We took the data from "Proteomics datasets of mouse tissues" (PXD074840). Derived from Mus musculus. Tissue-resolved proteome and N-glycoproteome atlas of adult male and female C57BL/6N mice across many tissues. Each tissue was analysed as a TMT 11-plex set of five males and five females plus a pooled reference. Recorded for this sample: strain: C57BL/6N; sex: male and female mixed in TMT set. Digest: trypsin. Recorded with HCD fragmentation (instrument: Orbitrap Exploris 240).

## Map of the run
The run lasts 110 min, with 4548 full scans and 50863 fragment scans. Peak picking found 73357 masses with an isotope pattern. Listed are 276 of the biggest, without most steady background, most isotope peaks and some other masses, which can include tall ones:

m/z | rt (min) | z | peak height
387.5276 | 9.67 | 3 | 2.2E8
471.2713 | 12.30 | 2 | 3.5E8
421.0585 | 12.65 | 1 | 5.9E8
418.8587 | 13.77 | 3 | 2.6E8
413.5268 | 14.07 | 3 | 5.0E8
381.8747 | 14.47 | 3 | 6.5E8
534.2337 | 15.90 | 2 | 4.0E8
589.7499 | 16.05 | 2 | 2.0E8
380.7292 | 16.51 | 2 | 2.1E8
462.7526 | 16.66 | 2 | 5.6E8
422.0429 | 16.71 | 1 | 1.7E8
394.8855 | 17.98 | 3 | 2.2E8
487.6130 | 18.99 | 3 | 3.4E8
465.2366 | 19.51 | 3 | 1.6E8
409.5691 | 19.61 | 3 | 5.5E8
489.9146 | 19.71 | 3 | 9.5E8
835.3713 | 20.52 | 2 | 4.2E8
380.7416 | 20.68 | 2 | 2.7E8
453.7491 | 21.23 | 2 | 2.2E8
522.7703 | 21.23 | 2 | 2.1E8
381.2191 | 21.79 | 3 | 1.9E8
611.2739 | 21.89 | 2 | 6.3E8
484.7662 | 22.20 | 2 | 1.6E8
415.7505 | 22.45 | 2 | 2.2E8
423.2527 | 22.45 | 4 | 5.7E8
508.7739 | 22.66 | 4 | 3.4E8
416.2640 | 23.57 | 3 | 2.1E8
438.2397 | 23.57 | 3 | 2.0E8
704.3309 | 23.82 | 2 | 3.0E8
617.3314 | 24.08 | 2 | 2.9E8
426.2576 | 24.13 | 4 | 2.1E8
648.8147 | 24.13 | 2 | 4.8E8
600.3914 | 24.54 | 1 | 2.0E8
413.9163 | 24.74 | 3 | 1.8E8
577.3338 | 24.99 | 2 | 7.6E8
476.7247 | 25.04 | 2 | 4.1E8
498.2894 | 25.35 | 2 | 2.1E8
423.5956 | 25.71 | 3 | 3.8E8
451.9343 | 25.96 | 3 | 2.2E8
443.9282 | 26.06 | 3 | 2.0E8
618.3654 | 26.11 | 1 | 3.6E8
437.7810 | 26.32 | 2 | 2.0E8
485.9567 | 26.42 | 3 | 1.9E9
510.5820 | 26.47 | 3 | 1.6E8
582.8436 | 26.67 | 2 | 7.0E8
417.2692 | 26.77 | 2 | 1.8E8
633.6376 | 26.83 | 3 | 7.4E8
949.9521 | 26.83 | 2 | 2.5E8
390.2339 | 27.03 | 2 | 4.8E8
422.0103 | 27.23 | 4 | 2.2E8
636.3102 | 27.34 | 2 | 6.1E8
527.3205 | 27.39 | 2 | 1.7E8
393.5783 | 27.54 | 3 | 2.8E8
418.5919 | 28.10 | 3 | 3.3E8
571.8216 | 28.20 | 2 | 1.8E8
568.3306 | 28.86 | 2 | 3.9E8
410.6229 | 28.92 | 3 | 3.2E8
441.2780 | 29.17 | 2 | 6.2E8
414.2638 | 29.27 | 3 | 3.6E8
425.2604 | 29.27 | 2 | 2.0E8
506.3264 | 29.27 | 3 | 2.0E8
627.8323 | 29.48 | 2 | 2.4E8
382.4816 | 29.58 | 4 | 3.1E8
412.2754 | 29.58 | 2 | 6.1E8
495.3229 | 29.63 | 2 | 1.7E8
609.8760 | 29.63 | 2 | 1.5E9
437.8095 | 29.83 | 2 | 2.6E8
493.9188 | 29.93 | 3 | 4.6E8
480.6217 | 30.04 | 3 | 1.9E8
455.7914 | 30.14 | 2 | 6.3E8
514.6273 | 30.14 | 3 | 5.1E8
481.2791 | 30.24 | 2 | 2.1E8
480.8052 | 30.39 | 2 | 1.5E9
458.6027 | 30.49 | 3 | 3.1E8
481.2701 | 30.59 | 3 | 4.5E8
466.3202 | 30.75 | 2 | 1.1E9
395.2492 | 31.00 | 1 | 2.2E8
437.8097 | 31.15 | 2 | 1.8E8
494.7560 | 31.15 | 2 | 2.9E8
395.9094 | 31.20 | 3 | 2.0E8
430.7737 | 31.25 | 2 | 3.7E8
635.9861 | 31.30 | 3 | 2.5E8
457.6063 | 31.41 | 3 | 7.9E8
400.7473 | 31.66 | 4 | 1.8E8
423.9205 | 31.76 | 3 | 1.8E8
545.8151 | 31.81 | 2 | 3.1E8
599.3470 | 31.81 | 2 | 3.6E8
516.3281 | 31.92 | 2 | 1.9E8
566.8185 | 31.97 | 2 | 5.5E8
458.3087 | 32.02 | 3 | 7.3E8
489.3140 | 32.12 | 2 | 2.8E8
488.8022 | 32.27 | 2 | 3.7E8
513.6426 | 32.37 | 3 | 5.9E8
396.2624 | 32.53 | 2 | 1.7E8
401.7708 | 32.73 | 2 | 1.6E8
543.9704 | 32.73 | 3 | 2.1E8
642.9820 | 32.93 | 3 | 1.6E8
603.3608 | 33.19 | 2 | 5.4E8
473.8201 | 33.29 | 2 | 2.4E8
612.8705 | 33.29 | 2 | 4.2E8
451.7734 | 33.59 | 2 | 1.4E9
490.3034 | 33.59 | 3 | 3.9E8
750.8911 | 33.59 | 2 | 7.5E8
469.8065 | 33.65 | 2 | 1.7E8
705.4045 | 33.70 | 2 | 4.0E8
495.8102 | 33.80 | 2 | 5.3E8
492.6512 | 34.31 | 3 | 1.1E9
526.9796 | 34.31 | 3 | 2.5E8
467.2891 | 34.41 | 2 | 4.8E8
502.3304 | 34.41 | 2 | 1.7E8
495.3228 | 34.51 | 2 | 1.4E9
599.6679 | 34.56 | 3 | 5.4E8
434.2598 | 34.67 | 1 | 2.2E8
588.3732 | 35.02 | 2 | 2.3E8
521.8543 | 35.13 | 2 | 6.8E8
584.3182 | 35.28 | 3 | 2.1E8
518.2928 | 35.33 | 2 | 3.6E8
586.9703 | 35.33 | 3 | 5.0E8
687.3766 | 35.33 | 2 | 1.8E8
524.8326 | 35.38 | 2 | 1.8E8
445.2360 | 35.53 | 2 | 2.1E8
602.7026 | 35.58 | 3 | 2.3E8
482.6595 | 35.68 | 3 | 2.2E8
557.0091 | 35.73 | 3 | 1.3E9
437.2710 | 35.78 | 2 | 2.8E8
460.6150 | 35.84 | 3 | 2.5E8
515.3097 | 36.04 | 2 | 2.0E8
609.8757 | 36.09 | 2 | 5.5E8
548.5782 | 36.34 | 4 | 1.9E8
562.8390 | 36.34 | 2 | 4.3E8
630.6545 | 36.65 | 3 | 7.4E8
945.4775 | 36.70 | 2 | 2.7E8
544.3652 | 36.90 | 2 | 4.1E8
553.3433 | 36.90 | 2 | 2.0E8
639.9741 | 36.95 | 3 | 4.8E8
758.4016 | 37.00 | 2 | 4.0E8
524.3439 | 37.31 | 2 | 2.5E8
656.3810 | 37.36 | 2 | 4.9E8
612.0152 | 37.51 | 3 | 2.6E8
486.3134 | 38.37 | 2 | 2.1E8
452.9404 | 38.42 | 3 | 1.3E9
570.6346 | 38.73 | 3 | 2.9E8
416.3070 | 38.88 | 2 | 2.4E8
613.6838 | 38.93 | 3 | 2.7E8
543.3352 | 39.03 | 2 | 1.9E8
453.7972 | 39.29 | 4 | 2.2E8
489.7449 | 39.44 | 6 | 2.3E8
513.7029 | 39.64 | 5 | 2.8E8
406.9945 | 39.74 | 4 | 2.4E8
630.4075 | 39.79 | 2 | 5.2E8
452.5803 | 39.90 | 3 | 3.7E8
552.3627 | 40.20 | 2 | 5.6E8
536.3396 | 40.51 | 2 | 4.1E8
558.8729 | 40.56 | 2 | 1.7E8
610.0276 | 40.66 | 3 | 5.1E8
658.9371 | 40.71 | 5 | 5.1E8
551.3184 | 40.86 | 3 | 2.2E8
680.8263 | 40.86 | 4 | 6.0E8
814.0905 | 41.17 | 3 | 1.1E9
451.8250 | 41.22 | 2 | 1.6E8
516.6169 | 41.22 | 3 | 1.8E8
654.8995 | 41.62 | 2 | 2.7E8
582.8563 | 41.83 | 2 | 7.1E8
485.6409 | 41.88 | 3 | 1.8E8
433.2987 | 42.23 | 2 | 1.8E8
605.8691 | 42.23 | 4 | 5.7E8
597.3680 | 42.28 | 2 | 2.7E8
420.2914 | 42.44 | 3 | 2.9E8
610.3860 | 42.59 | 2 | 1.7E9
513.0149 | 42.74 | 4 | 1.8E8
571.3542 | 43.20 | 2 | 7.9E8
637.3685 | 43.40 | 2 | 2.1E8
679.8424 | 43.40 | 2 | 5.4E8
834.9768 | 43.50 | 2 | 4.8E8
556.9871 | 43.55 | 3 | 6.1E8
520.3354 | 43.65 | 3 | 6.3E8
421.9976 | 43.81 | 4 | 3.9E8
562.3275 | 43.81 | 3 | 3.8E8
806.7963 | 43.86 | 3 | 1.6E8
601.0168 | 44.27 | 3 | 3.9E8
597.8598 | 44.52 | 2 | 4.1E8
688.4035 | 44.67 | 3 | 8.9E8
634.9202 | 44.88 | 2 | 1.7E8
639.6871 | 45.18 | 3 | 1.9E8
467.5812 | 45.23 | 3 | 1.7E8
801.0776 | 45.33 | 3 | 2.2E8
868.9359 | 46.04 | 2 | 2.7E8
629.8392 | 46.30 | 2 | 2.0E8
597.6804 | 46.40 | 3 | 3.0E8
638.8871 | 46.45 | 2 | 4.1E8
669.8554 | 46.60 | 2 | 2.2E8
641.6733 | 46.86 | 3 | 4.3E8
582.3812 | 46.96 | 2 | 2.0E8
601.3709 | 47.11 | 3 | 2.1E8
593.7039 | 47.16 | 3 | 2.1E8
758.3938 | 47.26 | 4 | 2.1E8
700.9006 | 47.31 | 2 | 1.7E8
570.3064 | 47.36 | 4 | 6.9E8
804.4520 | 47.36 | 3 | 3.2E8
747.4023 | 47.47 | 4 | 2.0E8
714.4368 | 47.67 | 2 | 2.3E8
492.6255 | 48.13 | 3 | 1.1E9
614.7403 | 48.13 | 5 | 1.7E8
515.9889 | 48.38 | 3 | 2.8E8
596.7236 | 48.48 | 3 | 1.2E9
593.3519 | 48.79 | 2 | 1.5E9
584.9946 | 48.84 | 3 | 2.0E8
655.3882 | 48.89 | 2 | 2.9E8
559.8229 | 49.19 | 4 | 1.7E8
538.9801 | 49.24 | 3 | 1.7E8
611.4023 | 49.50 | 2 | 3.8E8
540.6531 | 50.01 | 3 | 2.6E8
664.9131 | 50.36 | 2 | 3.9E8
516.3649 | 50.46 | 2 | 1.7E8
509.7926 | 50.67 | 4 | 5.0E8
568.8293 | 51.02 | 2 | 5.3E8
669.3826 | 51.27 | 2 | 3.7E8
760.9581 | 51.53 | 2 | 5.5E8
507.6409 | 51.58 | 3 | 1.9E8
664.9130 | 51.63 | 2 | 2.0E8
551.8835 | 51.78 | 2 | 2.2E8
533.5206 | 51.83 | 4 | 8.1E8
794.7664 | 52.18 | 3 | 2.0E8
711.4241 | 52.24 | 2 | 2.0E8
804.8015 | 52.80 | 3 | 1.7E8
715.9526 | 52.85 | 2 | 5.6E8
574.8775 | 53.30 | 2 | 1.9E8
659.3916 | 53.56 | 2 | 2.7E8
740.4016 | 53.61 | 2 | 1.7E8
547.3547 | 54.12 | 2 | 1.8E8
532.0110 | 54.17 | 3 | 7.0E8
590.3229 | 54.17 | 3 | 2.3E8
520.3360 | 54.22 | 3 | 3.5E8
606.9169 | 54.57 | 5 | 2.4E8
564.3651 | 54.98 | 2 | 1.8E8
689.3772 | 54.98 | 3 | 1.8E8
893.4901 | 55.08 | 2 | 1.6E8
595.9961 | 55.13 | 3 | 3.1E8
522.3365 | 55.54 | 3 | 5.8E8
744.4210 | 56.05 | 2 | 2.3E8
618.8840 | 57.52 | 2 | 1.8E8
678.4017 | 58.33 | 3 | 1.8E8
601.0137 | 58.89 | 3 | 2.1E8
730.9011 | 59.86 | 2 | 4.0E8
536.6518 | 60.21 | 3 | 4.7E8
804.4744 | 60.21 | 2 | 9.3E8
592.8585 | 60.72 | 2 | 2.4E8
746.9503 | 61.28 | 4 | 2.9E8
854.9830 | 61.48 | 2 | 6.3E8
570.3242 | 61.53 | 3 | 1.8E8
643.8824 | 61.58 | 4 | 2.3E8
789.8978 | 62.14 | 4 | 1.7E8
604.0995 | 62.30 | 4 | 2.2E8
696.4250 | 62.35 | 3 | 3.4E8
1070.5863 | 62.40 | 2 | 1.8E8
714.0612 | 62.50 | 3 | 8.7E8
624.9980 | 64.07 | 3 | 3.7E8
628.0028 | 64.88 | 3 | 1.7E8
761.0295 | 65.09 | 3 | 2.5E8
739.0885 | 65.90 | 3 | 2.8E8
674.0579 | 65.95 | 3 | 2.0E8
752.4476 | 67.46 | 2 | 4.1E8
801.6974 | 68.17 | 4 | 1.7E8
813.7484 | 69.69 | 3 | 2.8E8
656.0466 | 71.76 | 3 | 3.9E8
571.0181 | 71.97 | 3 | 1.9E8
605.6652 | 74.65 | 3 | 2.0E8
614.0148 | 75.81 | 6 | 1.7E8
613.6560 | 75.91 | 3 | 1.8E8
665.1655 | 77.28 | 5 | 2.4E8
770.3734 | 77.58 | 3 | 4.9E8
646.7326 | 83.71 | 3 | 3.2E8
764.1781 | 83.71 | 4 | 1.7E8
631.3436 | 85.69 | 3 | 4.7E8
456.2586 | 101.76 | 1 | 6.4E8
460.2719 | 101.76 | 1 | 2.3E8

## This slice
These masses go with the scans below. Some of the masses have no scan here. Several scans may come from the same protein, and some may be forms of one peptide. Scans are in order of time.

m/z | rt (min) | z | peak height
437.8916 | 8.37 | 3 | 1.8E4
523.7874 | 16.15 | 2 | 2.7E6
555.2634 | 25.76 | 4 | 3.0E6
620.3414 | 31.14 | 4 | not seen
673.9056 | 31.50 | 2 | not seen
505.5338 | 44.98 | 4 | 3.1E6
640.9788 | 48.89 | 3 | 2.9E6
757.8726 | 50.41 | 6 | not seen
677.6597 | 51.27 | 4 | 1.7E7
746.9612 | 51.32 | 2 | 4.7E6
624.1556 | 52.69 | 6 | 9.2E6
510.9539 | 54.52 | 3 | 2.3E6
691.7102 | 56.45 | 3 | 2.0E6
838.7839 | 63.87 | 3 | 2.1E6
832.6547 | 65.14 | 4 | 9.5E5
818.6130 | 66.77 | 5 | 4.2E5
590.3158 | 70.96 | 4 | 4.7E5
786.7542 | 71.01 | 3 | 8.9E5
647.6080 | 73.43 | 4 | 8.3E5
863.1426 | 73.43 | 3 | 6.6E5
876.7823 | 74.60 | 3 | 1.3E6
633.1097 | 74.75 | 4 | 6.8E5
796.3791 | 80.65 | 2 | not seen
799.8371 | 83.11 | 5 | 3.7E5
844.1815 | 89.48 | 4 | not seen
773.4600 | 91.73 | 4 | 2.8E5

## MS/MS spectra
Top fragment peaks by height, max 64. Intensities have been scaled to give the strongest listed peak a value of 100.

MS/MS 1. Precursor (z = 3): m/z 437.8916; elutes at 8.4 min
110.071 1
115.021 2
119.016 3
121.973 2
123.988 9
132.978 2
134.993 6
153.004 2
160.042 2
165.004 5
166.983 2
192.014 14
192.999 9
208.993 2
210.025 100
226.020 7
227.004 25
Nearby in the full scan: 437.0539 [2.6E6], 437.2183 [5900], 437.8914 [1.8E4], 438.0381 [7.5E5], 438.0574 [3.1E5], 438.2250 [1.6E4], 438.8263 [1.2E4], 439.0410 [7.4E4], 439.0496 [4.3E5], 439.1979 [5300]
Fragment matches: nothing assigned
Peptide: no peptide assigned

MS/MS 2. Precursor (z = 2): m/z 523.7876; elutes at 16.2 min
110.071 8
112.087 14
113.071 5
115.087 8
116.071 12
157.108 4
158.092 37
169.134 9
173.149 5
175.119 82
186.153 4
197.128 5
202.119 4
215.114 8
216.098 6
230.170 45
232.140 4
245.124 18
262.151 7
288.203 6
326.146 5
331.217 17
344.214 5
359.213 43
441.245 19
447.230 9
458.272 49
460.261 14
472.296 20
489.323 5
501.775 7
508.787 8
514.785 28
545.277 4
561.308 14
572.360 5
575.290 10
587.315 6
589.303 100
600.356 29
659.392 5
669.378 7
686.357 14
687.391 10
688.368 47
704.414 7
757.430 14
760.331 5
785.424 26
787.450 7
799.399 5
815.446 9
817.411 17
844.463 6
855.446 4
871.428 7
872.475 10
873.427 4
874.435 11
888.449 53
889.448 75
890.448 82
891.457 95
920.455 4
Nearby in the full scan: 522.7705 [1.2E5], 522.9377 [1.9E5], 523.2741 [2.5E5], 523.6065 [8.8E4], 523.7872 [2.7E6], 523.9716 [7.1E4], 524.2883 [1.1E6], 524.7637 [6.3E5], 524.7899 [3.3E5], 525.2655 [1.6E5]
Fragment matches: 589.303 -> b3, 175.119 -> y1, 458.272 -> y4, 688.368 -> y6, 230.170 -> tag ion, 359.213 -> b1, 158.092 -> y1-NH3, 514.785 -> p-H2O 2+, 785.424 -> b5, 441.245 -> y4-NH3, 245.124 -> y2-NH3, 331.217 -> a1, 460.261 -> b2, 561.308 -> a3, 757.430 -> a5, 112.087 -> R-NH3 immonium, 686.357 -> b4, 169.134 -> int. PV-CO, 262.151 -> y2, 587.315 -> y5, 197.128 -> int. PV, 157.108 -> y1-H2O
Peptide: (+229.16)-ETEPVSR (99%)
Source protein: Xaa-Pro aminopeptidase 1 (Xpnpep1, Q6P1B1)

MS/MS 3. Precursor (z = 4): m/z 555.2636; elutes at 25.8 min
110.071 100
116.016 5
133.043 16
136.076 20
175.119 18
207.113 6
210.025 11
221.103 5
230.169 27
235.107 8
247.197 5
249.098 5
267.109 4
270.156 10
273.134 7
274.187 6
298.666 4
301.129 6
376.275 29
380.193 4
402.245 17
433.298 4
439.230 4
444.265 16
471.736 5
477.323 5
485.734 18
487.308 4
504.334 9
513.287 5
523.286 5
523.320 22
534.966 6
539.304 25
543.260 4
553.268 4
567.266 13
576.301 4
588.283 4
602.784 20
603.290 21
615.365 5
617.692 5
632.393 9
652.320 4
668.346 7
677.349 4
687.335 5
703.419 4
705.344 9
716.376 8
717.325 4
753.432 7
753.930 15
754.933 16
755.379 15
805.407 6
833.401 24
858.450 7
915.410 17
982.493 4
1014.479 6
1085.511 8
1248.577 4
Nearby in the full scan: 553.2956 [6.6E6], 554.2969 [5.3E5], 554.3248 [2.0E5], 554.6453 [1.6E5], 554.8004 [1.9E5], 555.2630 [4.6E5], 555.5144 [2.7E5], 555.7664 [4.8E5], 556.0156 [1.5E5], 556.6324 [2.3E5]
Fragment matches: 110.071 -> H immonium, 230.169 -> tag ion, 539.304 -> y4, 833.401 -> b5, 603.290 -> b8 2+ 13C, 136.076 -> Y immonium, 602.784 -> b8 2+, 485.734 -> b6 2+, 175.119 -> y1, 402.245 -> y3, 915.410 -> y7, 444.265 -> b2, 133.043 -> C(cam) immonium, 755.379 -> y6, 567.266 -> b7 2+, 270.156 -> y4 2+, 705.344 -> b4, 235.107 -> int. YA, 1085.511 -> y9, 273.134 -> int. HY-CO, 668.346 -> y5, 274.187 -> y2, 1014.479 -> y8, 301.129 -> int. HY, 805.407 -> a5, 207.113 -> int. YA-CO, 249.098 -> int. EH-H2O, 687.335 -> b4-H2O, 652.320 -> b9 2+, 1248.577 -> y10, 576.301 -> a3, 543.260 -> y9 2+, 267.109 -> int. EH, 677.349 -> a4
Peptide: (+229.16)-VDC(+57.02)TQHYAVC(+57.02)SEHQVR (99%)
Source protein: Thioredoxin domain-containing protein 5 (Txndc5, Q91W90)

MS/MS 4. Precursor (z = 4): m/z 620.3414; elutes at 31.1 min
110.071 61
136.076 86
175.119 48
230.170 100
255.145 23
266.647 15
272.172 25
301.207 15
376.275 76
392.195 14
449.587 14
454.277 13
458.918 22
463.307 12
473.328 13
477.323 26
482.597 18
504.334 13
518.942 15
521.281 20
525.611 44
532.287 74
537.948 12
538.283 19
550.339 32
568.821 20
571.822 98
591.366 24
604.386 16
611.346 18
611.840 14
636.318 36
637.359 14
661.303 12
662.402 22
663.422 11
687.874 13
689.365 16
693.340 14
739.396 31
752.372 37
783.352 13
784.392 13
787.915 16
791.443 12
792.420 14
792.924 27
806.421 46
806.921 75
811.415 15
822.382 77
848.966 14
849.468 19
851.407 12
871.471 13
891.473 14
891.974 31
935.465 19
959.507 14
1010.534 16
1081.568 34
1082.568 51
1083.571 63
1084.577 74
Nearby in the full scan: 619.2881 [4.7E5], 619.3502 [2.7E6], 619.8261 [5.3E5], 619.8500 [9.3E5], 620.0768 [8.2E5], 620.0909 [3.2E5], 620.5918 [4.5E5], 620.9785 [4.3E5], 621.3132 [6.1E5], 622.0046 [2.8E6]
Fragment matches: 230.170 -> tag ion, 136.076 -> Y immonium, 376.275 -> y1, 110.071 -> H immonium, 525.611 -> b9 3+, 591.366 -> y3, 662.402 -> y4, 458.918 -> b7 3+, 568.821 -> b5 2+, 482.597 -> b8 3+, 787.915 -> b9 2+, 687.874 -> b7 2+, 504.334 -> y2, 791.443 -> y5
Peptide: (+229.16)-QK(+229.16)YEETHAELEASQK(+229.16) (99%)
Source protein: Myosin-1 (Myh1, Q5SX40) (or a close relative)

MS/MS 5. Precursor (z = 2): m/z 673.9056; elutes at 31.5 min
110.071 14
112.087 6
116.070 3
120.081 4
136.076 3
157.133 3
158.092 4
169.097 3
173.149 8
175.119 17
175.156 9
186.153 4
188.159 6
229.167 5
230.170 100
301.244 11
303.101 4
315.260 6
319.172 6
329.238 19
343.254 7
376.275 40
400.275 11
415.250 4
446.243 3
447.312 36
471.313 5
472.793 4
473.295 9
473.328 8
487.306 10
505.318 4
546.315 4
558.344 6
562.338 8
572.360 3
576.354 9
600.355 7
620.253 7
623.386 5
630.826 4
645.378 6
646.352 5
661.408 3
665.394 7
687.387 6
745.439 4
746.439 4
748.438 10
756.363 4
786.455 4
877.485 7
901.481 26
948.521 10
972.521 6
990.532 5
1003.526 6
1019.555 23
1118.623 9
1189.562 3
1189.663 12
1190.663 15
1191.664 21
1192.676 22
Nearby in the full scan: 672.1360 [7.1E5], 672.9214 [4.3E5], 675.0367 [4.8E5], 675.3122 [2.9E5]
Fragment matches: nothing assigned
Peptide: not identified

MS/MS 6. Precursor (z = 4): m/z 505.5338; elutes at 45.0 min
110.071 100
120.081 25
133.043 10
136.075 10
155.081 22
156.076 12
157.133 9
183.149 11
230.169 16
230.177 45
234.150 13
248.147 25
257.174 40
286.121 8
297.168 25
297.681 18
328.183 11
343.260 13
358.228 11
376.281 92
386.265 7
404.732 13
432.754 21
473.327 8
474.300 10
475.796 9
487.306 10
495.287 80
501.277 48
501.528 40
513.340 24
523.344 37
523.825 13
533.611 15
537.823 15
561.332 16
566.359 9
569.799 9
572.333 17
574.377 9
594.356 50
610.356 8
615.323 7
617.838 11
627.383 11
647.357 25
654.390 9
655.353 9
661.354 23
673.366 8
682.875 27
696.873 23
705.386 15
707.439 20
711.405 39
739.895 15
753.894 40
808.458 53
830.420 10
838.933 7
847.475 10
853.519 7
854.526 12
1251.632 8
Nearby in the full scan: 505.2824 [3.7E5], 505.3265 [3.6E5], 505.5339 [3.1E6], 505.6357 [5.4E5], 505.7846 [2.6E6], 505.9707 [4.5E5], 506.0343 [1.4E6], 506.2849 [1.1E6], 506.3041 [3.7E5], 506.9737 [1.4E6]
Fragment matches: 110.071 -> H immonium, 376.281 -> y1, 501.277 -> p-NH3 4+, 257.174 -> y2 2+, 501.528 -> p-NH3 4+ 13C, 753.894 -> b11 2+, 120.081 -> F immonium, 647.357 -> y9-H2O 2+, 513.340 -> y2, 661.354 -> b9 2+, 696.873 -> b10 2+, 432.754 -> b5 2+, 561.332 -> b3, 537.823 -> b7 2+, 343.260 -> b1, 617.838 -> b8 2+, 627.383 -> y3, 847.475 -> b5-NH3, 830.420 -> y12-NH3 2+, 133.043 -> C(cam) immonium, 474.300 -> b2, 569.799 -> y8-NH3 2+, 610.356 -> y3-NH3, 838.933 -> y12 2+
Peptide: (+229.16)-LMSFRPIC(+57.02)SANHK(+229.16) (90%)
Source protein: Beta-A3/A1 crystallin protein (Cryba1, Q9QXC6)

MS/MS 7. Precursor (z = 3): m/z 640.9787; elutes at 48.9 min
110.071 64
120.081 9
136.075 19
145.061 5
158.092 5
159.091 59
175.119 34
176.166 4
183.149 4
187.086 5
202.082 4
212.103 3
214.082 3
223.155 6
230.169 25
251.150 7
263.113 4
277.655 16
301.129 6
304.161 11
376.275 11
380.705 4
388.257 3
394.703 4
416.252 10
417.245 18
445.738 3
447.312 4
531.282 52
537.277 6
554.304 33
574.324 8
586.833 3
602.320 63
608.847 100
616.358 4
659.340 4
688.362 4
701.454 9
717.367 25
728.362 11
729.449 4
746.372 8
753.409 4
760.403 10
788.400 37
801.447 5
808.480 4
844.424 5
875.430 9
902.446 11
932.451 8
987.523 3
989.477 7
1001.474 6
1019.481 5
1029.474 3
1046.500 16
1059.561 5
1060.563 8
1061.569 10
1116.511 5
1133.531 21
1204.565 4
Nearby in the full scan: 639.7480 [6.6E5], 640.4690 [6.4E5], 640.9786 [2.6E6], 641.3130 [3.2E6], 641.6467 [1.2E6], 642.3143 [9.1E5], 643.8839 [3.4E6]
Fragment matches: 110.071 -> H immonium, 602.320 -> b3, 159.091 -> W immonium, 531.282 -> b2, 788.400 -> b4, 175.119 -> y1, 554.304 -> y4, 717.367 -> y5, 230.169 -> tag ion, 1133.531 -> b8, 136.075 -> Y immonium, 417.245 -> y3, 1046.500 -> y9, 277.655 -> y4 2+, 304.161 -> y2, 902.446 -> y7, 416.252 -> b1, 875.430 -> b5, 932.451 -> b6, 574.324 -> a3, 989.477 -> y8, 251.150 -> int. HI, 223.155 -> int. HI-CO, 301.129 -> int. YH, 537.277 -> y4-NH3, 1001.474 -> b7-H2O, 1019.481 -> b7, 1116.511 -> b8-NH3, 158.092 -> y1-NH3, 145.061 -> int. SG, 1204.565 -> b9, 394.703 -> y6 2+, 202.082 -> int. SN, 388.257 -> a1, 1029.474 -> y9-NH3
Peptide: (+229.16)-WDAWSGSNAYHIER (99%)
Source protein: Beta-A3/A1 crystallin protein (Cryba1, Q9QXC6)

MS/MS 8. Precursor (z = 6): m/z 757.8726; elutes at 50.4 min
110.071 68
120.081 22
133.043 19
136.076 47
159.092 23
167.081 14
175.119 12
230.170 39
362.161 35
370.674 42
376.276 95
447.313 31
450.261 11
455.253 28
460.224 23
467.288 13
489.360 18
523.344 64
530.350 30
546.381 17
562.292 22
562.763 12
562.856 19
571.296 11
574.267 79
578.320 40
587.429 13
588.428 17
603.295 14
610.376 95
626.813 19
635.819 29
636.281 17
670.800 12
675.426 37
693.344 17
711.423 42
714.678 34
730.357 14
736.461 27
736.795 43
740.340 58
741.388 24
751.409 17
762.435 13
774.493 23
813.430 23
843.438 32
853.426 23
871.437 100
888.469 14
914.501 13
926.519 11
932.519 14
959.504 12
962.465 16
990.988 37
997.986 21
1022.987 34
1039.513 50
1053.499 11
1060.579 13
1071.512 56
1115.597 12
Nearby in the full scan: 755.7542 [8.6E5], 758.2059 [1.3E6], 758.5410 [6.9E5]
Fragment matches: 110.071 -> H immonium, 136.076 -> Y immonium, 578.320 -> b3, 230.170 -> tag ion, 741.388 -> b4, 159.092 -> W immonium, 133.043 -> C(cam) immonium, 932.519 -> y8, 914.501 -> y8-H2O, 1060.579 -> y9, 175.119 -> y1, 450.261 -> b2
Peptide: (+229.16)-GYQYILEC(+57.02)DHHGGDYK(+229.16)HWPEWGSHAQTSQIQSIR (60%)
Source protein: Beta-A3/A1 crystallin protein (Cryba1, Q9QXC6), if the peptide is right

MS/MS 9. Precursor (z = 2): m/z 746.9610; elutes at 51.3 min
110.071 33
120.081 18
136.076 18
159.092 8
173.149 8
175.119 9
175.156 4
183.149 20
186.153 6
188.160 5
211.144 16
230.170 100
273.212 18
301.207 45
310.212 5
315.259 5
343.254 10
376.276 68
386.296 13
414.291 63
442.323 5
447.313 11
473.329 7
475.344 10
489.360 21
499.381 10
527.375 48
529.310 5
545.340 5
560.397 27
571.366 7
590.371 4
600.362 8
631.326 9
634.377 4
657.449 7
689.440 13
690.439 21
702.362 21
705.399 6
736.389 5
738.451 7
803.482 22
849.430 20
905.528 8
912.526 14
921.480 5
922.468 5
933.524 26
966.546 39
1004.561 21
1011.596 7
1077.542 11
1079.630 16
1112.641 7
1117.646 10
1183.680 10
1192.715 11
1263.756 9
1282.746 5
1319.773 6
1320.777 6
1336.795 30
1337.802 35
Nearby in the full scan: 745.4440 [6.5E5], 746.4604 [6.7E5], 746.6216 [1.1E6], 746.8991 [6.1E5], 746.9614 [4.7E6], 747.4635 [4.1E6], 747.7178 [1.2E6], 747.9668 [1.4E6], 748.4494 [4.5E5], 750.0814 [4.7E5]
Fragment matches: 230.170 -> tag ion, 376.276 -> y1, 414.291 -> b2, 527.375 -> b3, 301.207 -> b1, 966.546 -> y7, 560.397 -> y3, 933.524 -> b7, 489.360 -> y2, 1004.561 -> b8, 690.439 -> y4-NH3, 120.081 -> F immonium, 273.212 -> a1, 1079.630 -> y8, 386.296 -> a2, 1192.715 -> y9, 1117.646 -> b9, 499.381 -> a3, 905.528 -> a7, 738.451 -> p-NH3 2+
Peptide: (+229.16)-ALIDSGFAIK(+229.16) (99%)
Source protein: Tudor domain-containing protein 1 (Tdrd1, Q99MV1)

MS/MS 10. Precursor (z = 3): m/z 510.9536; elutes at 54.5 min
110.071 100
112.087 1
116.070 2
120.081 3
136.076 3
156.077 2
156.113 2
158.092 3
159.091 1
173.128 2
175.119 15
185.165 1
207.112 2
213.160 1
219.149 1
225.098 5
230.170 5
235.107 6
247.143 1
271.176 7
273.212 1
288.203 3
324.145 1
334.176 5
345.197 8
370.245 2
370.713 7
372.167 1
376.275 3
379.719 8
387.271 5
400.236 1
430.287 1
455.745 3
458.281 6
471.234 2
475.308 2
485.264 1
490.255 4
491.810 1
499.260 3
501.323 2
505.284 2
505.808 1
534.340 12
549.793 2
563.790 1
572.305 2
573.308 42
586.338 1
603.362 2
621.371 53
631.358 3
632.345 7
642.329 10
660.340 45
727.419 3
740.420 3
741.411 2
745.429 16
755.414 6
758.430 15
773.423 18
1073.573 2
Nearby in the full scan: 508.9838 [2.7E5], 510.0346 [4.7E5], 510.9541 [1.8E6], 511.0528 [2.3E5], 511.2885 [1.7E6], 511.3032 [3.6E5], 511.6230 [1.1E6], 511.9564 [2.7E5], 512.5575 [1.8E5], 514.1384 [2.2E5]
Fragment matches: 110.071 -> H immonium, 621.371 -> y5, 660.340 -> b4, 573.308 -> b3, 773.423 -> b5, 745.429 -> a5, 758.430 -> y6, 175.119 -> y1, 534.340 -> y4, 642.329 -> b4-H2O, 379.719 -> y6 2+, 345.197 -> b1, 370.713 -> y6-H2O 2+, 632.345 -> a4, 271.176 -> y2-NH3, 235.107 -> int. SF, 458.281 -> b2, 755.414 -> b5-H2O, 230.170 -> tag ion, 225.098 -> int. HS, 387.271 -> y3, 334.176 -> int. SFV, 490.255 -> b7-H2O 2+, 499.260 -> b7 2+, 120.081 -> F immonium, 158.092 -> y1-NH3, 288.203 -> y2, 455.745 -> b6 2+, 740.420 -> y6-H2O, 207.112 -> int. SF-CO, 603.362 -> y5-H2O, 370.245 -> y3-NH3, 471.234 -> int. HSFV, 1073.573 -> y9, 741.411 -> y6-NH3, 563.790 -> b8-H2O 2+, 430.287 -> a2, 112.087 -> R-NH3 immonium, 247.143 -> int. FV, 372.167 -> int. HSF, 213.160 -> int. VL, 185.165 -> int. VL-CO, 219.149 -> int. FV-CO
Peptide: (+229.16)-DLDSLHSFVLR (99%)
Source protein: Thioredoxin domain-containing protein 5 (Txndc5, Q91W90)

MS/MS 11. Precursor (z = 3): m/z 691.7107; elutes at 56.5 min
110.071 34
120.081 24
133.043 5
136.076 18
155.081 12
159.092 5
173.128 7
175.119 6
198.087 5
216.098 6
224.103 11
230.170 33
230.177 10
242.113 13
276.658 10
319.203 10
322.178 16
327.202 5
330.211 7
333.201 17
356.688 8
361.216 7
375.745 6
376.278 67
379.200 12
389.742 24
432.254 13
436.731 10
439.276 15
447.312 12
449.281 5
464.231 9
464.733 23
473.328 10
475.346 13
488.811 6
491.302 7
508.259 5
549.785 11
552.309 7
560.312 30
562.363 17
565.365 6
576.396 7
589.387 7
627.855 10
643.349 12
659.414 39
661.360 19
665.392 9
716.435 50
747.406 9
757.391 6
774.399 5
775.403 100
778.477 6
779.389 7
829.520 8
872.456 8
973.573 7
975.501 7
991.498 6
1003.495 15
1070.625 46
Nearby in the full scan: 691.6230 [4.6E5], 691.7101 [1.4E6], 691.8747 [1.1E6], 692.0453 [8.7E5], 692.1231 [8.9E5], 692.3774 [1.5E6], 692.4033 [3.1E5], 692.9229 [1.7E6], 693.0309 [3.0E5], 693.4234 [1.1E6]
Fragment matches: 775.403 -> b5, 376.278 -> y1, 716.435 -> y4, 1070.625 -> y8, 659.414 -> y3, 230.170 -> tag ion, 560.312 -> b3, 661.360 -> b4, 562.363 -> y2, 1003.495 -> b7, 242.113 -> int. PGS, 432.254 -> b2, 643.349 -> b4-H2O, 155.081 -> int. PG, 224.103 -> int. PGS-H2O, 747.406 -> a5, 872.456 -> b6, 829.520 -> y5, 361.216 -> b1, 973.573 -> y7, 330.211 -> y3 2+, 975.501 -> a7, 757.391 -> b5-H2O, 216.098 -> int. TN, 159.092 -> W immonium, 198.087 -> int. TN-H2O
Peptide: (+229.16)-MAQTNPMPGSLGPWK(+229.16) (90%)
Source protein: Beta-A3/A1 crystallin protein (Cryba1, Q9QXC6)

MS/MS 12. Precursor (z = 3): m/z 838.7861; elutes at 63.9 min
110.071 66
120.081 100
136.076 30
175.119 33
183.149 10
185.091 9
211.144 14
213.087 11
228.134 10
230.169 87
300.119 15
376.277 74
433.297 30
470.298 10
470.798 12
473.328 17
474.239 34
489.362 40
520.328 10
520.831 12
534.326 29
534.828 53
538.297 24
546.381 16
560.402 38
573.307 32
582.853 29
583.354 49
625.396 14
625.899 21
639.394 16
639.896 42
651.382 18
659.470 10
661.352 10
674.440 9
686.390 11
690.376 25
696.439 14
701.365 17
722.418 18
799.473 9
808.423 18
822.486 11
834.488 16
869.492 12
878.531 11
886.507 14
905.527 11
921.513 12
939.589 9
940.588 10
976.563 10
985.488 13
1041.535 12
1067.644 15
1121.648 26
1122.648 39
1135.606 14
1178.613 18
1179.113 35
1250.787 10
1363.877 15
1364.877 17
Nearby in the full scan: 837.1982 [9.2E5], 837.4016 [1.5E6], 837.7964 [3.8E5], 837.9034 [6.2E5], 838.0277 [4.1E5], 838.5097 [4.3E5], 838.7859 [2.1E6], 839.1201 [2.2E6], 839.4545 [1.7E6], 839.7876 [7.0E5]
Fragment matches: 120.081 -> F immonium, 230.169 -> tag ion, 376.277 -> y1, 433.297 -> y2, 690.376 -> y10 2+, 808.423 -> b5, 473.328 -> a3, 546.381 -> y3, 1135.606 -> b8, 1041.535 -> b16 2+, 921.513 -> b6, 878.531 -> y6, 661.352 -> b4, 674.440 -> y4
Peptide: (+229.16)-GITC(+57.02)FLVDRDTEGFQIGK(+229.16) (99%)
Source protein: Short/branched chain specific acyl-CoA dehydrogenase, mitochondrial (Acadsb, Q9DBL1)

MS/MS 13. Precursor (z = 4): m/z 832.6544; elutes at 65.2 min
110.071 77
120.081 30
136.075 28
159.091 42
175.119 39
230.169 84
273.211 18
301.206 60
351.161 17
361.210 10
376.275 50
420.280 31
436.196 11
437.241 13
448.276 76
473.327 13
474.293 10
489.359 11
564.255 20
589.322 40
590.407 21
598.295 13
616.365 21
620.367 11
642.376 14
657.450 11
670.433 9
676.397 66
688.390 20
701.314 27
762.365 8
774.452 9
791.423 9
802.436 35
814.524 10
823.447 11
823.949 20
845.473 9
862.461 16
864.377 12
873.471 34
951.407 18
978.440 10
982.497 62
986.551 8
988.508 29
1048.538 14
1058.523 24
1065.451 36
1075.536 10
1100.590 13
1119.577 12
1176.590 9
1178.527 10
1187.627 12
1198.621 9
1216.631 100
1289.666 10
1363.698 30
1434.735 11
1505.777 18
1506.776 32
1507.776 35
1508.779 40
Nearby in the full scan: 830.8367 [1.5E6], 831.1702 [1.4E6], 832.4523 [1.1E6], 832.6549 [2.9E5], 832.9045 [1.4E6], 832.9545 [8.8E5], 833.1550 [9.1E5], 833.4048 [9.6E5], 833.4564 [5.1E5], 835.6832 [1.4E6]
Fragment matches: 230.169 -> tag ion, 110.071 -> H immonium, 982.497 -> b13 2+, 159.091 -> W immonium, 589.322 -> b3, 175.119 -> y1, 1065.451 -> y8, 802.436 -> b5, 873.471 -> b6, 136.075 -> Y immonium, 701.314 -> y5, 564.255 -> y4, 688.390 -> b4, 951.407 -> y7, 351.161 -> y5 2+, 864.377 -> y6, 436.196 -> y3, 1075.536 -> b14 2+, 1178.527 -> y9, 361.210 -> b1, 474.293 -> b2, 845.473 -> a6, 986.551 -> b7, 762.365 -> int. DK(+229.16)EC(+57.02)
Peptide: (+229.16)-MIDVNALTDK(+229.16)EC(+57.02)DWLNSYHQTC(+57.02)R (99%)
Source protein: Xaa-Pro aminopeptidase 1 (Xpnpep1, Q6P1B1)
Likely interfering peptide: (+229.16)-AFPAWADTSILSR/2 at m/z 832.45, with 448.276 -> b2, 616.365 -> b4, 676.397 -> y6, 791.423 -> y7, 862.461 -> y8, 988.508 -> b7, 1048.538 -> y9, 1119.577 -> y10, 1176.590 -> b9, 1216.631 -> y11, 1289.666 -> b10, 1363.698 -> y12

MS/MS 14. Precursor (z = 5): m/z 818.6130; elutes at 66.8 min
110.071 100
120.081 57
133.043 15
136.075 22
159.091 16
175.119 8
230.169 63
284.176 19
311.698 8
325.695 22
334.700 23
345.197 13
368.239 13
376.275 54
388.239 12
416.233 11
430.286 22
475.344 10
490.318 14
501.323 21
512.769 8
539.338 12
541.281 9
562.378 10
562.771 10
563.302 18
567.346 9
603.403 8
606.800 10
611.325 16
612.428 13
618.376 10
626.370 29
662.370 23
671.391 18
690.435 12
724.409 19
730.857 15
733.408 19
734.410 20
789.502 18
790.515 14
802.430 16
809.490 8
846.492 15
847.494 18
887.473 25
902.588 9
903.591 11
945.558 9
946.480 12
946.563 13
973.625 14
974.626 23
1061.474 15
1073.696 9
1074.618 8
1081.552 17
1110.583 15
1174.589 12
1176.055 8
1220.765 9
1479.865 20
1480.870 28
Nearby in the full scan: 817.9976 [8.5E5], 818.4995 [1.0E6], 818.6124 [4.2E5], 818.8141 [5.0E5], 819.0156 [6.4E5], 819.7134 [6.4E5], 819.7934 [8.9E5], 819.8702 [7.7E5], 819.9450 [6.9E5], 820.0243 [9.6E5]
Fragment matches: 110.071 -> H immonium, 230.169 -> tag ion, 120.081 -> F immonium, 376.275 -> y1, 626.370 -> y3, 136.075 -> Y immonium, 501.323 -> b3, 159.091 -> W immonium, 802.430 -> b5, 133.043 -> C(cam) immonium, 1110.583 -> y8, 946.480 -> b7, 1174.589 -> b9, 539.338 -> y2, 388.239 -> b2
Peptide: (+229.16)-SALWDSGLDYLHGTGHGVGSFLNVHEGPC(+57.02)GISYK(+229.16) (90%)
Source protein: Xaa-Pro aminopeptidase 1 (Xpnpep1, Q6P1B1)
Likely interfering peptide: (+229.16)-DAFVAIVQSVK(+229.16)/2 at m/z 818.00, with 416.233 -> b2, 475.344 -> y2, 562.378 -> y3, 563.302 -> b3, 662.370 -> b4, 690.435 -> y4, 733.408 -> b5, 789.502 -> y5, 846.492 -> b6, 902.588 -> y6, 945.558 -> b7, 973.625 -> y7

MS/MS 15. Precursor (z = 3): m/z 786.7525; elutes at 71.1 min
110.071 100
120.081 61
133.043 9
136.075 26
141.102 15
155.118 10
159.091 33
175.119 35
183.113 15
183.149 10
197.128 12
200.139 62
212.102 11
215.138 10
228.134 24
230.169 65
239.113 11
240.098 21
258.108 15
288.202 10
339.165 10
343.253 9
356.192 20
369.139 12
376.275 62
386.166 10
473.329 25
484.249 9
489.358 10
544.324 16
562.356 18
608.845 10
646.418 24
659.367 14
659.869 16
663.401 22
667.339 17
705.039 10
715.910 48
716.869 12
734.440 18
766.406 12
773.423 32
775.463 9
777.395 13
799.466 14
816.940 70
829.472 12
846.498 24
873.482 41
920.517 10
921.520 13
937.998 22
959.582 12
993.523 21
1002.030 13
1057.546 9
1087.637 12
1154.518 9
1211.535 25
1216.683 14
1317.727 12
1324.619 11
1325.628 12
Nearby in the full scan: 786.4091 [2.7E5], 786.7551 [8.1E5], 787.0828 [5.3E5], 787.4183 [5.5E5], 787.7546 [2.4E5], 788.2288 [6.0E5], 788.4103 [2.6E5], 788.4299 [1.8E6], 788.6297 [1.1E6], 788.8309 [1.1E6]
Fragment matches: 816.940 -> y13 2+, 230.169 -> tag ion, 200.139 -> a2, 715.910 -> y11 2+, 873.482 -> y14 2+, 175.119 -> y1, 773.423 -> y12 2+, 228.134 -> b2, 646.418 -> y4, 846.498 -> y6, 937.998 -> y15 2+, 240.098 -> int. QE-H2O, 993.523 -> y16-NH3 2+, 356.192 -> b3, 544.324 -> y8 2+, 659.869 -> y10 2+ 13C, 258.108 -> int. QE, 1216.683 -> y9, 659.367 -> y10 2+, 1002.030 -> y16 2+, 829.472 -> y6-NH3, 1087.637 -> y8, 959.582 -> y7, 1317.727 -> y10, 197.128 -> int. LT-H2O, 339.165 -> b3-NH3, 215.138 -> int. LT, 608.845 -> y9 2+, 386.166 -> int. QQE, 775.463 -> y5, 1057.546 -> y17-NH3 2+, 484.249 -> b4
Peptide: NLQQEISDLTEQIAEGGK(+229.16)R (99%)
Source protein: Myosin-1 (Myh1, Q5SX40) (or a close relative)

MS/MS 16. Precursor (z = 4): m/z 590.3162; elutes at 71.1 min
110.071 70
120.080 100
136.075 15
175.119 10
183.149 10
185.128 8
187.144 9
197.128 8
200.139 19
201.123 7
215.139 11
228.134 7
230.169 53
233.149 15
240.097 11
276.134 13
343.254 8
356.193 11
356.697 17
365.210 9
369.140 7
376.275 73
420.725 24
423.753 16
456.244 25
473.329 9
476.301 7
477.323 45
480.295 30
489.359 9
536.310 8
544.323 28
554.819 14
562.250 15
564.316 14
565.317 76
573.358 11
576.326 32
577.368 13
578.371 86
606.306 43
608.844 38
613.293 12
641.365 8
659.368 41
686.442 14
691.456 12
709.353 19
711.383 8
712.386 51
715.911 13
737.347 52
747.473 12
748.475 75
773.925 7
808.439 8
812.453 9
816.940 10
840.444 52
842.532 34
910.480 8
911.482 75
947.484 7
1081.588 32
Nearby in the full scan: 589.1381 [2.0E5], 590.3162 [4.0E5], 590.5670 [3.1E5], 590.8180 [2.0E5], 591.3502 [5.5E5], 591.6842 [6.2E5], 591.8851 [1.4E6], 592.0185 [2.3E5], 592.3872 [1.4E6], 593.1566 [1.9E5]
Same neutral mass as scan 15, in a different charge state and at about the same time. Recurring here: scan 15's b2, b3, y1, y8 2+, y9 2+, y10 2+, y11 2+ and y13 2+.
Fragment matches: 230.169 -> tag ion, 659.368 -> y10 2+, 608.844 -> y9 2+, 480.295 -> y7 2+, 544.323 -> y8 2+, 200.139 -> a2, 709.353 -> b6-NH3, 423.753 -> y6 2+, 715.911 -> y11 2+, 613.293 -> b5, 356.193 -> b3, 816.940 -> y13 2+, 175.119 -> y1, 228.134 -> b2
Peptide: NLQQEISDLTEQIAEGGK(+229.16)R (99%)
Source protein: Myosin-1 (Myh1, Q5SX40) (or a close relative)

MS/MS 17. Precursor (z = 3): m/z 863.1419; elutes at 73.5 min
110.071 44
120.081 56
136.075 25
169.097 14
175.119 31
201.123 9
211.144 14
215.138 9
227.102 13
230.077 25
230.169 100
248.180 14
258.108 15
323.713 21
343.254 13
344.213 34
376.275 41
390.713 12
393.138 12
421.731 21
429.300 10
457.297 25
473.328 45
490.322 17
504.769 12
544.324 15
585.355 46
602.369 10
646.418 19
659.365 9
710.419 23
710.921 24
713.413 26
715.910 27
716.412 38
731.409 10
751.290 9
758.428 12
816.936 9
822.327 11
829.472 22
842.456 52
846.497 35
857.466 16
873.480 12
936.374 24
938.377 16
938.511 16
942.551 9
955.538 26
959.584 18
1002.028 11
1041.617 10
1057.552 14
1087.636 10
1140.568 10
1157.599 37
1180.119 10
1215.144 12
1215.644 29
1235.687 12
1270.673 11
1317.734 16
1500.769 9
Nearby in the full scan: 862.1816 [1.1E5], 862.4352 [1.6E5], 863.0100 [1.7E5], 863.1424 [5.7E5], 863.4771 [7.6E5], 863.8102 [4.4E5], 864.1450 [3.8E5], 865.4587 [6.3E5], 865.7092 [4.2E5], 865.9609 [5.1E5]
Against scan 16, the neutral mass is about 229.17 Da heavier. Recurring here: scan 16's y1, y8 2+, y10 2+, y11 2+ and y13 2+. Shifted by that mass: scan 16's b2 to 457.297, b3 to 585.355, b5 to 842.456.
Fragment matches: 230.169 -> tag ion, 842.456 -> b5, 585.355 -> b3, 716.412 -> y11 2+ 13C, 1157.599 -> b8, 846.497 -> y6, 344.213 -> b1, 175.119 -> y1, 715.910 -> y11 2+, 955.538 -> b6, 713.413 -> b4, 457.297 -> b2, 829.472 -> y6-NH3, 323.713 -> y4 2+, 646.418 -> y4, 959.584 -> y7, 857.466 -> p-NH3 3+, 938.511 -> b6-NH3, 1317.734 -> y10, 258.108 -> int. QE, 544.324 -> y8 2+, 1057.552 -> y17-NH3 2+, 758.428 -> y5-NH3, 873.480 -> y14 2+, 1002.028 -> y16 2+, 1270.673 -> b9, 1087.636 -> y8, 429.300 -> a2, 1140.568 -> b8-NH3, 659.365 -> y10 2+, 816.936 -> y13 2+, 1500.769 -> b11, 215.138 -> int. LT, 201.123 -> int. IS, 942.551 -> y7-NH3
Peptide: (+229.16)-NLQQEISDLTEQIAEGGK(+229.16)R (99%)
Source protein: Myosin-1 (Myh1, Q5SX40) (or a close relative)

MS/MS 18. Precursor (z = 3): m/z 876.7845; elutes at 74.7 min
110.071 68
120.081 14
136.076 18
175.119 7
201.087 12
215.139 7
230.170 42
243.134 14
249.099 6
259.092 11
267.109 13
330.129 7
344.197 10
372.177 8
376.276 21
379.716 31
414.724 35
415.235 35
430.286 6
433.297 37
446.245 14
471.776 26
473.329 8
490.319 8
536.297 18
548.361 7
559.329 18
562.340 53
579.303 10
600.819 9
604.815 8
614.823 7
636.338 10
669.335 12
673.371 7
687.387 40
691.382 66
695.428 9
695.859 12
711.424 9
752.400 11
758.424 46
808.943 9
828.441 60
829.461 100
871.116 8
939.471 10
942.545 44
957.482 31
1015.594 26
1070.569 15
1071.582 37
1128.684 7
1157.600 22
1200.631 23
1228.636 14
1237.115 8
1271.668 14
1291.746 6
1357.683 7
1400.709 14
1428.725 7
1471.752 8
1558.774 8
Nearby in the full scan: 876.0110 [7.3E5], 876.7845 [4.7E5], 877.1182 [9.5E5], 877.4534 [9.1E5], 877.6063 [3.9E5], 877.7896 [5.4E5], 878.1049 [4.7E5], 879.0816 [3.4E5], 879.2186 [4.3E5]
Fragment matches: 829.461 -> b6, 110.071 -> H immonium, 691.382 -> y4, 828.441 -> y5, 562.340 -> y3, 758.424 -> b5, 942.545 -> b7, 230.170 -> tag ion, 687.387 -> b4, 1071.582 -> b8, 433.297 -> y2, 414.724 -> y5 2+, 957.482 -> y6, 1200.631 -> b9, 1157.600 -> y8, 376.276 -> y1, 559.329 -> b3, 1070.569 -> y7, 446.245 -> b2, 1228.636 -> y9, 1400.709 -> b11, 243.134 -> int. EL, 1271.668 -> b10, 267.109 -> int. EH, 201.087 -> int. EA, 259.092 -> int. EE, 579.303 -> y8 2+, 939.471 -> y6-H2O, 871.116 -> p-NH3 3+, 1558.774 -> b13, 1471.752 -> b12, 372.177 -> int. LEE, 673.371 -> y4-H2O, 614.823 -> y9 2+, 215.139 -> int. EL-CO, 1428.725 -> y11, 330.129 -> int. EEA, 1357.683 -> y10, 249.099 -> int. EH-H2O
Peptide: (+229.16)-SELQAALEEAEASLEHEEGK(+229.16) (99%)
Source protein: Myosin-1 (Myh1, Q5SX40)

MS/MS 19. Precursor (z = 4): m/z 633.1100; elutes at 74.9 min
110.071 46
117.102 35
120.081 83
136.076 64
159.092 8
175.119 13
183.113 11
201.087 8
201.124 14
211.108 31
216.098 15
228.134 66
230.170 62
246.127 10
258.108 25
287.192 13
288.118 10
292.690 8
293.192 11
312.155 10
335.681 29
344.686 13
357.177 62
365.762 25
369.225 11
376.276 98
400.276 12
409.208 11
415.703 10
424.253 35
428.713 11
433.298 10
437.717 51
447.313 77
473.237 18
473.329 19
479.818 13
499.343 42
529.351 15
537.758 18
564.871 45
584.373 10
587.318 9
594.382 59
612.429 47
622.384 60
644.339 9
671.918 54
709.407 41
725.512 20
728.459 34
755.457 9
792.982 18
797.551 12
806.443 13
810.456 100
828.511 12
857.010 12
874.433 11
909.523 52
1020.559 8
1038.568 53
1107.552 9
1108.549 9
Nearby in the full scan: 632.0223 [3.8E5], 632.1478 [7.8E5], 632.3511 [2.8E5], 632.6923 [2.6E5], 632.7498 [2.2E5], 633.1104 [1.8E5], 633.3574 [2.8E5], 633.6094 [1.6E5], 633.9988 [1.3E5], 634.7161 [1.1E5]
Fragment matches: 376.276 -> y1, 136.076 -> Y immonium, 230.170 -> tag ion, 622.384 -> y9 2+, 671.918 -> y10 2+, 437.717 -> b6 2+, 110.071 -> H immonium, 564.871 -> y8 2+, 424.253 -> b2, 728.459 -> y11 2+, 335.681 -> b4-H2O 2+, 365.762 -> y4 2+, 258.108 -> int. EGA, 792.982 -> y12 2+, 537.758 -> b8 2+, 473.237 -> b7 2+, 529.351 -> y7 2+, 479.818 -> y6 2+, 287.192 -> b1, 344.686 -> b4 2+, 857.010 -> y14 2+, 874.433 -> b6, 428.713 -> b6-H2O 2+, 409.208 -> b5 2+, 288.118 -> int. TEG, 587.318 -> b3
Peptide: (+229.16)-GHYTEGAELVDAVLDVVRK(+229.16) (99%)
Source protein: Tubulin beta-4A chain (Tubb4a, Q9D6F9)

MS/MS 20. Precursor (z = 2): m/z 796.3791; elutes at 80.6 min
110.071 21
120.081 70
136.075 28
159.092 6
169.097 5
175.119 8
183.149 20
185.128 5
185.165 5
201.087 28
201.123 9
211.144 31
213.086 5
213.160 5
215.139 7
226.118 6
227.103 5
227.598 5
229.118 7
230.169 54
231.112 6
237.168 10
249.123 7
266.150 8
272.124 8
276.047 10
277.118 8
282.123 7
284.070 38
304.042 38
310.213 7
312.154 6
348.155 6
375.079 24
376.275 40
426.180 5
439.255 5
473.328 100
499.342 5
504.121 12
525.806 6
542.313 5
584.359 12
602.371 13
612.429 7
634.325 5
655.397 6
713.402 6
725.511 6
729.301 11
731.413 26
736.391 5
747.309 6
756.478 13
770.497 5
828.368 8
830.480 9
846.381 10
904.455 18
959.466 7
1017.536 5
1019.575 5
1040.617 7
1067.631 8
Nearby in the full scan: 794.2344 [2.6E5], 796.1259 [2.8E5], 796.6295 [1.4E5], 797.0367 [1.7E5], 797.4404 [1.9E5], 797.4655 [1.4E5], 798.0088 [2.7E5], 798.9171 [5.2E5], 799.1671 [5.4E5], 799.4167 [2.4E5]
Fragment matches: nothing assigned
Peptide: no confident match

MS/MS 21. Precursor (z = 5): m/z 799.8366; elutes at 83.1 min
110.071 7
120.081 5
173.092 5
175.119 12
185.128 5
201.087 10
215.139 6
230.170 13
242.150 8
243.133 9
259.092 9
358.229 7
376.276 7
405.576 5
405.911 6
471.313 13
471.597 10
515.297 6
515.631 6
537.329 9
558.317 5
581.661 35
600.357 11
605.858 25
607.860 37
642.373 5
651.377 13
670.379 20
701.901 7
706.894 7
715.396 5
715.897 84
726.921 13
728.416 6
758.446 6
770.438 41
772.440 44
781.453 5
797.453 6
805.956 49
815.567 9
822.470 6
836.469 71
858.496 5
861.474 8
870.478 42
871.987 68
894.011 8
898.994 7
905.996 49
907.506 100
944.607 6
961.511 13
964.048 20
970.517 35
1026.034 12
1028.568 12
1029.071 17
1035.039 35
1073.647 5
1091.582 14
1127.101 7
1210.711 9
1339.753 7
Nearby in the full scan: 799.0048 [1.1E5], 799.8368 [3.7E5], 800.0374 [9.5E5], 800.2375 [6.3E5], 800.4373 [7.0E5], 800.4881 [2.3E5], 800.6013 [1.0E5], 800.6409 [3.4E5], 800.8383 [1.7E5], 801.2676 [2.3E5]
Fragment matches: 907.506 -> b12 2+, 715.897 -> b8 2+, 836.469 -> b10 2+, 871.987 -> b11 2+, 805.956 -> y12 2+, 905.996 -> y14 2+, 772.440 -> b9 2+, 870.478 -> y13 2+, 770.438 -> y11 2+, 607.860 -> b6 2+, 1035.039 -> y16 2+, 970.517 -> y15 2+, 605.858 -> y8 2+, 964.048 -> b13 2+, 670.379 -> y9 2+, 1029.071 -> b14 2+ 13C, 1091.582 -> y17 2+, 961.511 -> y15-H2O 2+, 471.313 -> b2, 651.377 -> b7 2+, 726.921 -> y10 2+, 230.170 -> tag ion, 175.119 -> y1, 1028.568 -> b14 2+, 1026.034 -> y16-H2O 2+, 600.357 -> b3, 201.087 -> int. EA, 537.329 -> y7 2+, 243.133 -> int. IE, 815.567 -> y5, 1210.711 -> y8, 259.092 -> int. EE, 861.474 -> y13-H2O 2+, 242.150 -> int. LQ, 358.229 -> b1, 110.071 -> H immonium, 706.894 -> b8-H2O 2+, 898.994 -> b12-NH3 2+, 1127.101 -> y18 2+, 1339.753 -> y9, 944.607 -> y6, 215.139 -> int. IE-CO, 728.416 -> b4, 1073.647 -> y7, 185.128 -> int. AL, 642.373 -> b7-H2O 2+, 173.092 -> int. EA-CO
Peptide: (+229.16)-QIEQEK(+229.16)SELQAALEEAEASLEHEEGK(+229.16)ILR (99%)
Source protein: Myosin-1 (Myh1, Q5SX40)

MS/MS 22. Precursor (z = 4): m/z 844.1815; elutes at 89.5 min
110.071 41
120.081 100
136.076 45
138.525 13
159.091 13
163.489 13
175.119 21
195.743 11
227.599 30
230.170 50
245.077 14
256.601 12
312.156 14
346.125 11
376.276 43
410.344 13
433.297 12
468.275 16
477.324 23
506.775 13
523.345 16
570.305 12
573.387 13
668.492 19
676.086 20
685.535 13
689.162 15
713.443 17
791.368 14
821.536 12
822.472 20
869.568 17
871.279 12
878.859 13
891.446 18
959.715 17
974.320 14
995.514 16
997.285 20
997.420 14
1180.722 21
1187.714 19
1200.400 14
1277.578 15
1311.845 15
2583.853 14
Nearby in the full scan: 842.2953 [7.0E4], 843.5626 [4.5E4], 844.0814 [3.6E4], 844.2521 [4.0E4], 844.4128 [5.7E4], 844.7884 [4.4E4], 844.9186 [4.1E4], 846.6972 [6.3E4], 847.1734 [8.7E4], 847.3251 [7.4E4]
Fragment matches: nothing assigned
Peptide: unassigned

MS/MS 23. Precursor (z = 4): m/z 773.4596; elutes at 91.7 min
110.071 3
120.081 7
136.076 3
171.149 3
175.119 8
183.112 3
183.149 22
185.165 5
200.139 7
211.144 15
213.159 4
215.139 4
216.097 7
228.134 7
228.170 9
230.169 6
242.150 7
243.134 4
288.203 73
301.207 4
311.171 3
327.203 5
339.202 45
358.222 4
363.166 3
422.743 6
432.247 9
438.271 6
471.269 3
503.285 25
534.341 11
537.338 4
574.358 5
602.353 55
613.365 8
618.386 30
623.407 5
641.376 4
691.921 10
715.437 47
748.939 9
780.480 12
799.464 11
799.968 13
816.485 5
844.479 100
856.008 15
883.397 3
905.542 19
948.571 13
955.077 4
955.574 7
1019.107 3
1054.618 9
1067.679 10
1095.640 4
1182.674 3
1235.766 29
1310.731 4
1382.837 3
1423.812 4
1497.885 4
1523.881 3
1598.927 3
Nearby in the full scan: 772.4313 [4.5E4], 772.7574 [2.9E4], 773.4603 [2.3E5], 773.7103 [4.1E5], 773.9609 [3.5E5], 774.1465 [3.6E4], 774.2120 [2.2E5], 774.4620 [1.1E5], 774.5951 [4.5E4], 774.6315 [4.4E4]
Fragment matches: 844.479 -> b6, 288.203 -> y2, 602.353 -> b4, 715.437 -> b5, 339.202 -> int. PLQ, 618.386 -> y9 2+, 1235.766 -> y9, 503.285 -> b3, 183.149 -> int. PL-CO, 905.542 -> y14 2+, 856.008 -> y13 2+, 211.144 -> int. PL, 799.968 -> y12 2+ 13C, 780.480 -> int. PK(+229.16)PLD, 534.341 -> y7 2+, 799.464 -> y12 2+, 691.921 -> y10 2+, 1067.679 -> y7, 748.939 -> y11 2+, 432.247 -> b2, 1054.618 -> b8, 175.119 -> y1, 613.365 -> y5, 120.081 -> F immonium, 200.139 -> int. QV-CO, 955.574 -> y15 2+ 13C, 216.097 -> int. TN, 228.134 -> int. QV, 242.150 -> int. LQ, 230.169 -> tag ion, 438.271 -> int. PLQV, 816.485 -> a6, 327.203 -> int. QVV, 185.165 -> int. VL-CO, 574.358 -> a4, 623.407 -> int. PAPK(+229.16), 213.159 -> int. VL, 955.077 -> y15 2+, 301.207 -> b1, 215.139 -> int. IT, 537.338 -> int. PLQVV, 243.134 -> int. LE, 1382.837 -> y10, 1019.107 -> y16 2+, 363.166 -> int. TNF, 1182.674 -> b9
Peptide: (+229.16)-AMAVLEPLQVVITNFPAPK(+229.16)PLDIR (99%)
Source protein: Glutamine--tRNA ligase (Qars1, Q8BML9)

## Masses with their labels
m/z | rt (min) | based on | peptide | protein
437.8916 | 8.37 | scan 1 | unknown | -
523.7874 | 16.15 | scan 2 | (+229.16)-ETEPVSR | Xpnpep1
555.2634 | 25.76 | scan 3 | (+229.16)-VDC(+57.02)TQHYAVC(+57.02)SEHQVR | Txndc5
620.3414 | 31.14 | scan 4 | (+229.16)-QK(+229.16)YEETHAELEASQK(+229.16) | Myh1 (or a close relative)
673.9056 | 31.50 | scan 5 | unknown | -
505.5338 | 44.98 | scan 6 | (+229.16)-LMSFRPIC(+57.02)SANHK(+229.16) | Cryba1
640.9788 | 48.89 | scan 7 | (+229.16)-WDAWSGSNAYHIER | Cryba1
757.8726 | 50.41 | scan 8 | (+229.16)-GYQYILEC(+57.02)DHHGGDYK(+229.16)HWPEWGSHAQTSQIQSIR (uncertain) | Cryba1, if the peptide is right
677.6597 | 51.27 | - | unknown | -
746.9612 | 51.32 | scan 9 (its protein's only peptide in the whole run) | (+229.16)-ALIDSGFAIK(+229.16) | Tdrd1 (rests on one peptide)
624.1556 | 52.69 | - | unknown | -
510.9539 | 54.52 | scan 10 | (+229.16)-DLDSLHSFVLR | Txndc5
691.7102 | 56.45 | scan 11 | (+229.16)-MAQTNPMPGSLGPWK(+229.16) | Cryba1
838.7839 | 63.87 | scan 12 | (+229.16)-GITC(+57.02)FLVDRDTEGFQIGK(+229.16) | Acadsb
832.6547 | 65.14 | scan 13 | (+229.16)-MIDVNALTDK(+229.16)EC(+57.02)DWLNSYHQTC(+57.02)R | Xpnpep1
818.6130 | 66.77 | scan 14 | (+229.16)-SALWDSGLDYLHGTGHGVGSFLNVHEGPC(+57.02)GISYK(+229.16) | Xpnpep1
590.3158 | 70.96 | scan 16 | NLQQEISDLTEQIAEGGK(+229.16)R | Myh1 (or a close relative)
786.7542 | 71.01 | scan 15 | NLQQEISDLTEQIAEGGK(+229.16)R | Myh1 (or a close relative)
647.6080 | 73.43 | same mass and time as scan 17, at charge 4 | (+229.16)-NLQQEISDLTEQIAEGGK(+229.16)R | Myh1 (or a close relative)
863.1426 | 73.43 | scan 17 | (+229.16)-NLQQEISDLTEQIAEGGK(+229.16)R | Myh1 (or a close relative)
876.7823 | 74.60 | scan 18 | (+229.16)-SELQAALEEAEASLEHEEGK(+229.16) | Myh1
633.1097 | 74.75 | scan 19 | (+229.16)-GHYTEGAELVDAVLDVVRK(+229.16) | Tubb4a
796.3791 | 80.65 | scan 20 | unknown | -
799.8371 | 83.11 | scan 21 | (+229.16)-QIEQEK(+229.16)SELQAALEEAEASLEHEEGK(+229.16)ILR | Myh1
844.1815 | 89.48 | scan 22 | unknown | -
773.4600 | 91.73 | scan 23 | (+229.16)-AMAVLEPLQVVITNFPAPK(+229.16)PLDIR | Qars1

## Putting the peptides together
- Scans 2, 13 and 14: 3 peptides of Xaa-Pro aminopeptidase 1 (Xpnpep1, Q6P1B1). These scans cover residues 474-507, 571-593 and 615-621 of its 623 residues.
- Scans 3 and 10: 2 peptides of Thioredoxin domain-containing protein 5 (Txndc5, Q91W90). These scans cover residues 231-246 and 401-411 of its 417 residues.
- Scans 4, 15, 16, 17, 18 and 21: 4 peptides of Myosin-1 (Myh1, Q5SX40). These scans cover residues 1465-1479, 1511-1529 and 1539-1567 of its 1942 residues. 2 of the peptides could also come from a close relative.
- Scans 6, 7 and 11: 3 peptides of Beta-A3/A1 crystallin protein (Cryba1, Q9QXC6). These scans cover residues 18-32 and 96-122 of its 215 residues. Scan 8 may belong here too.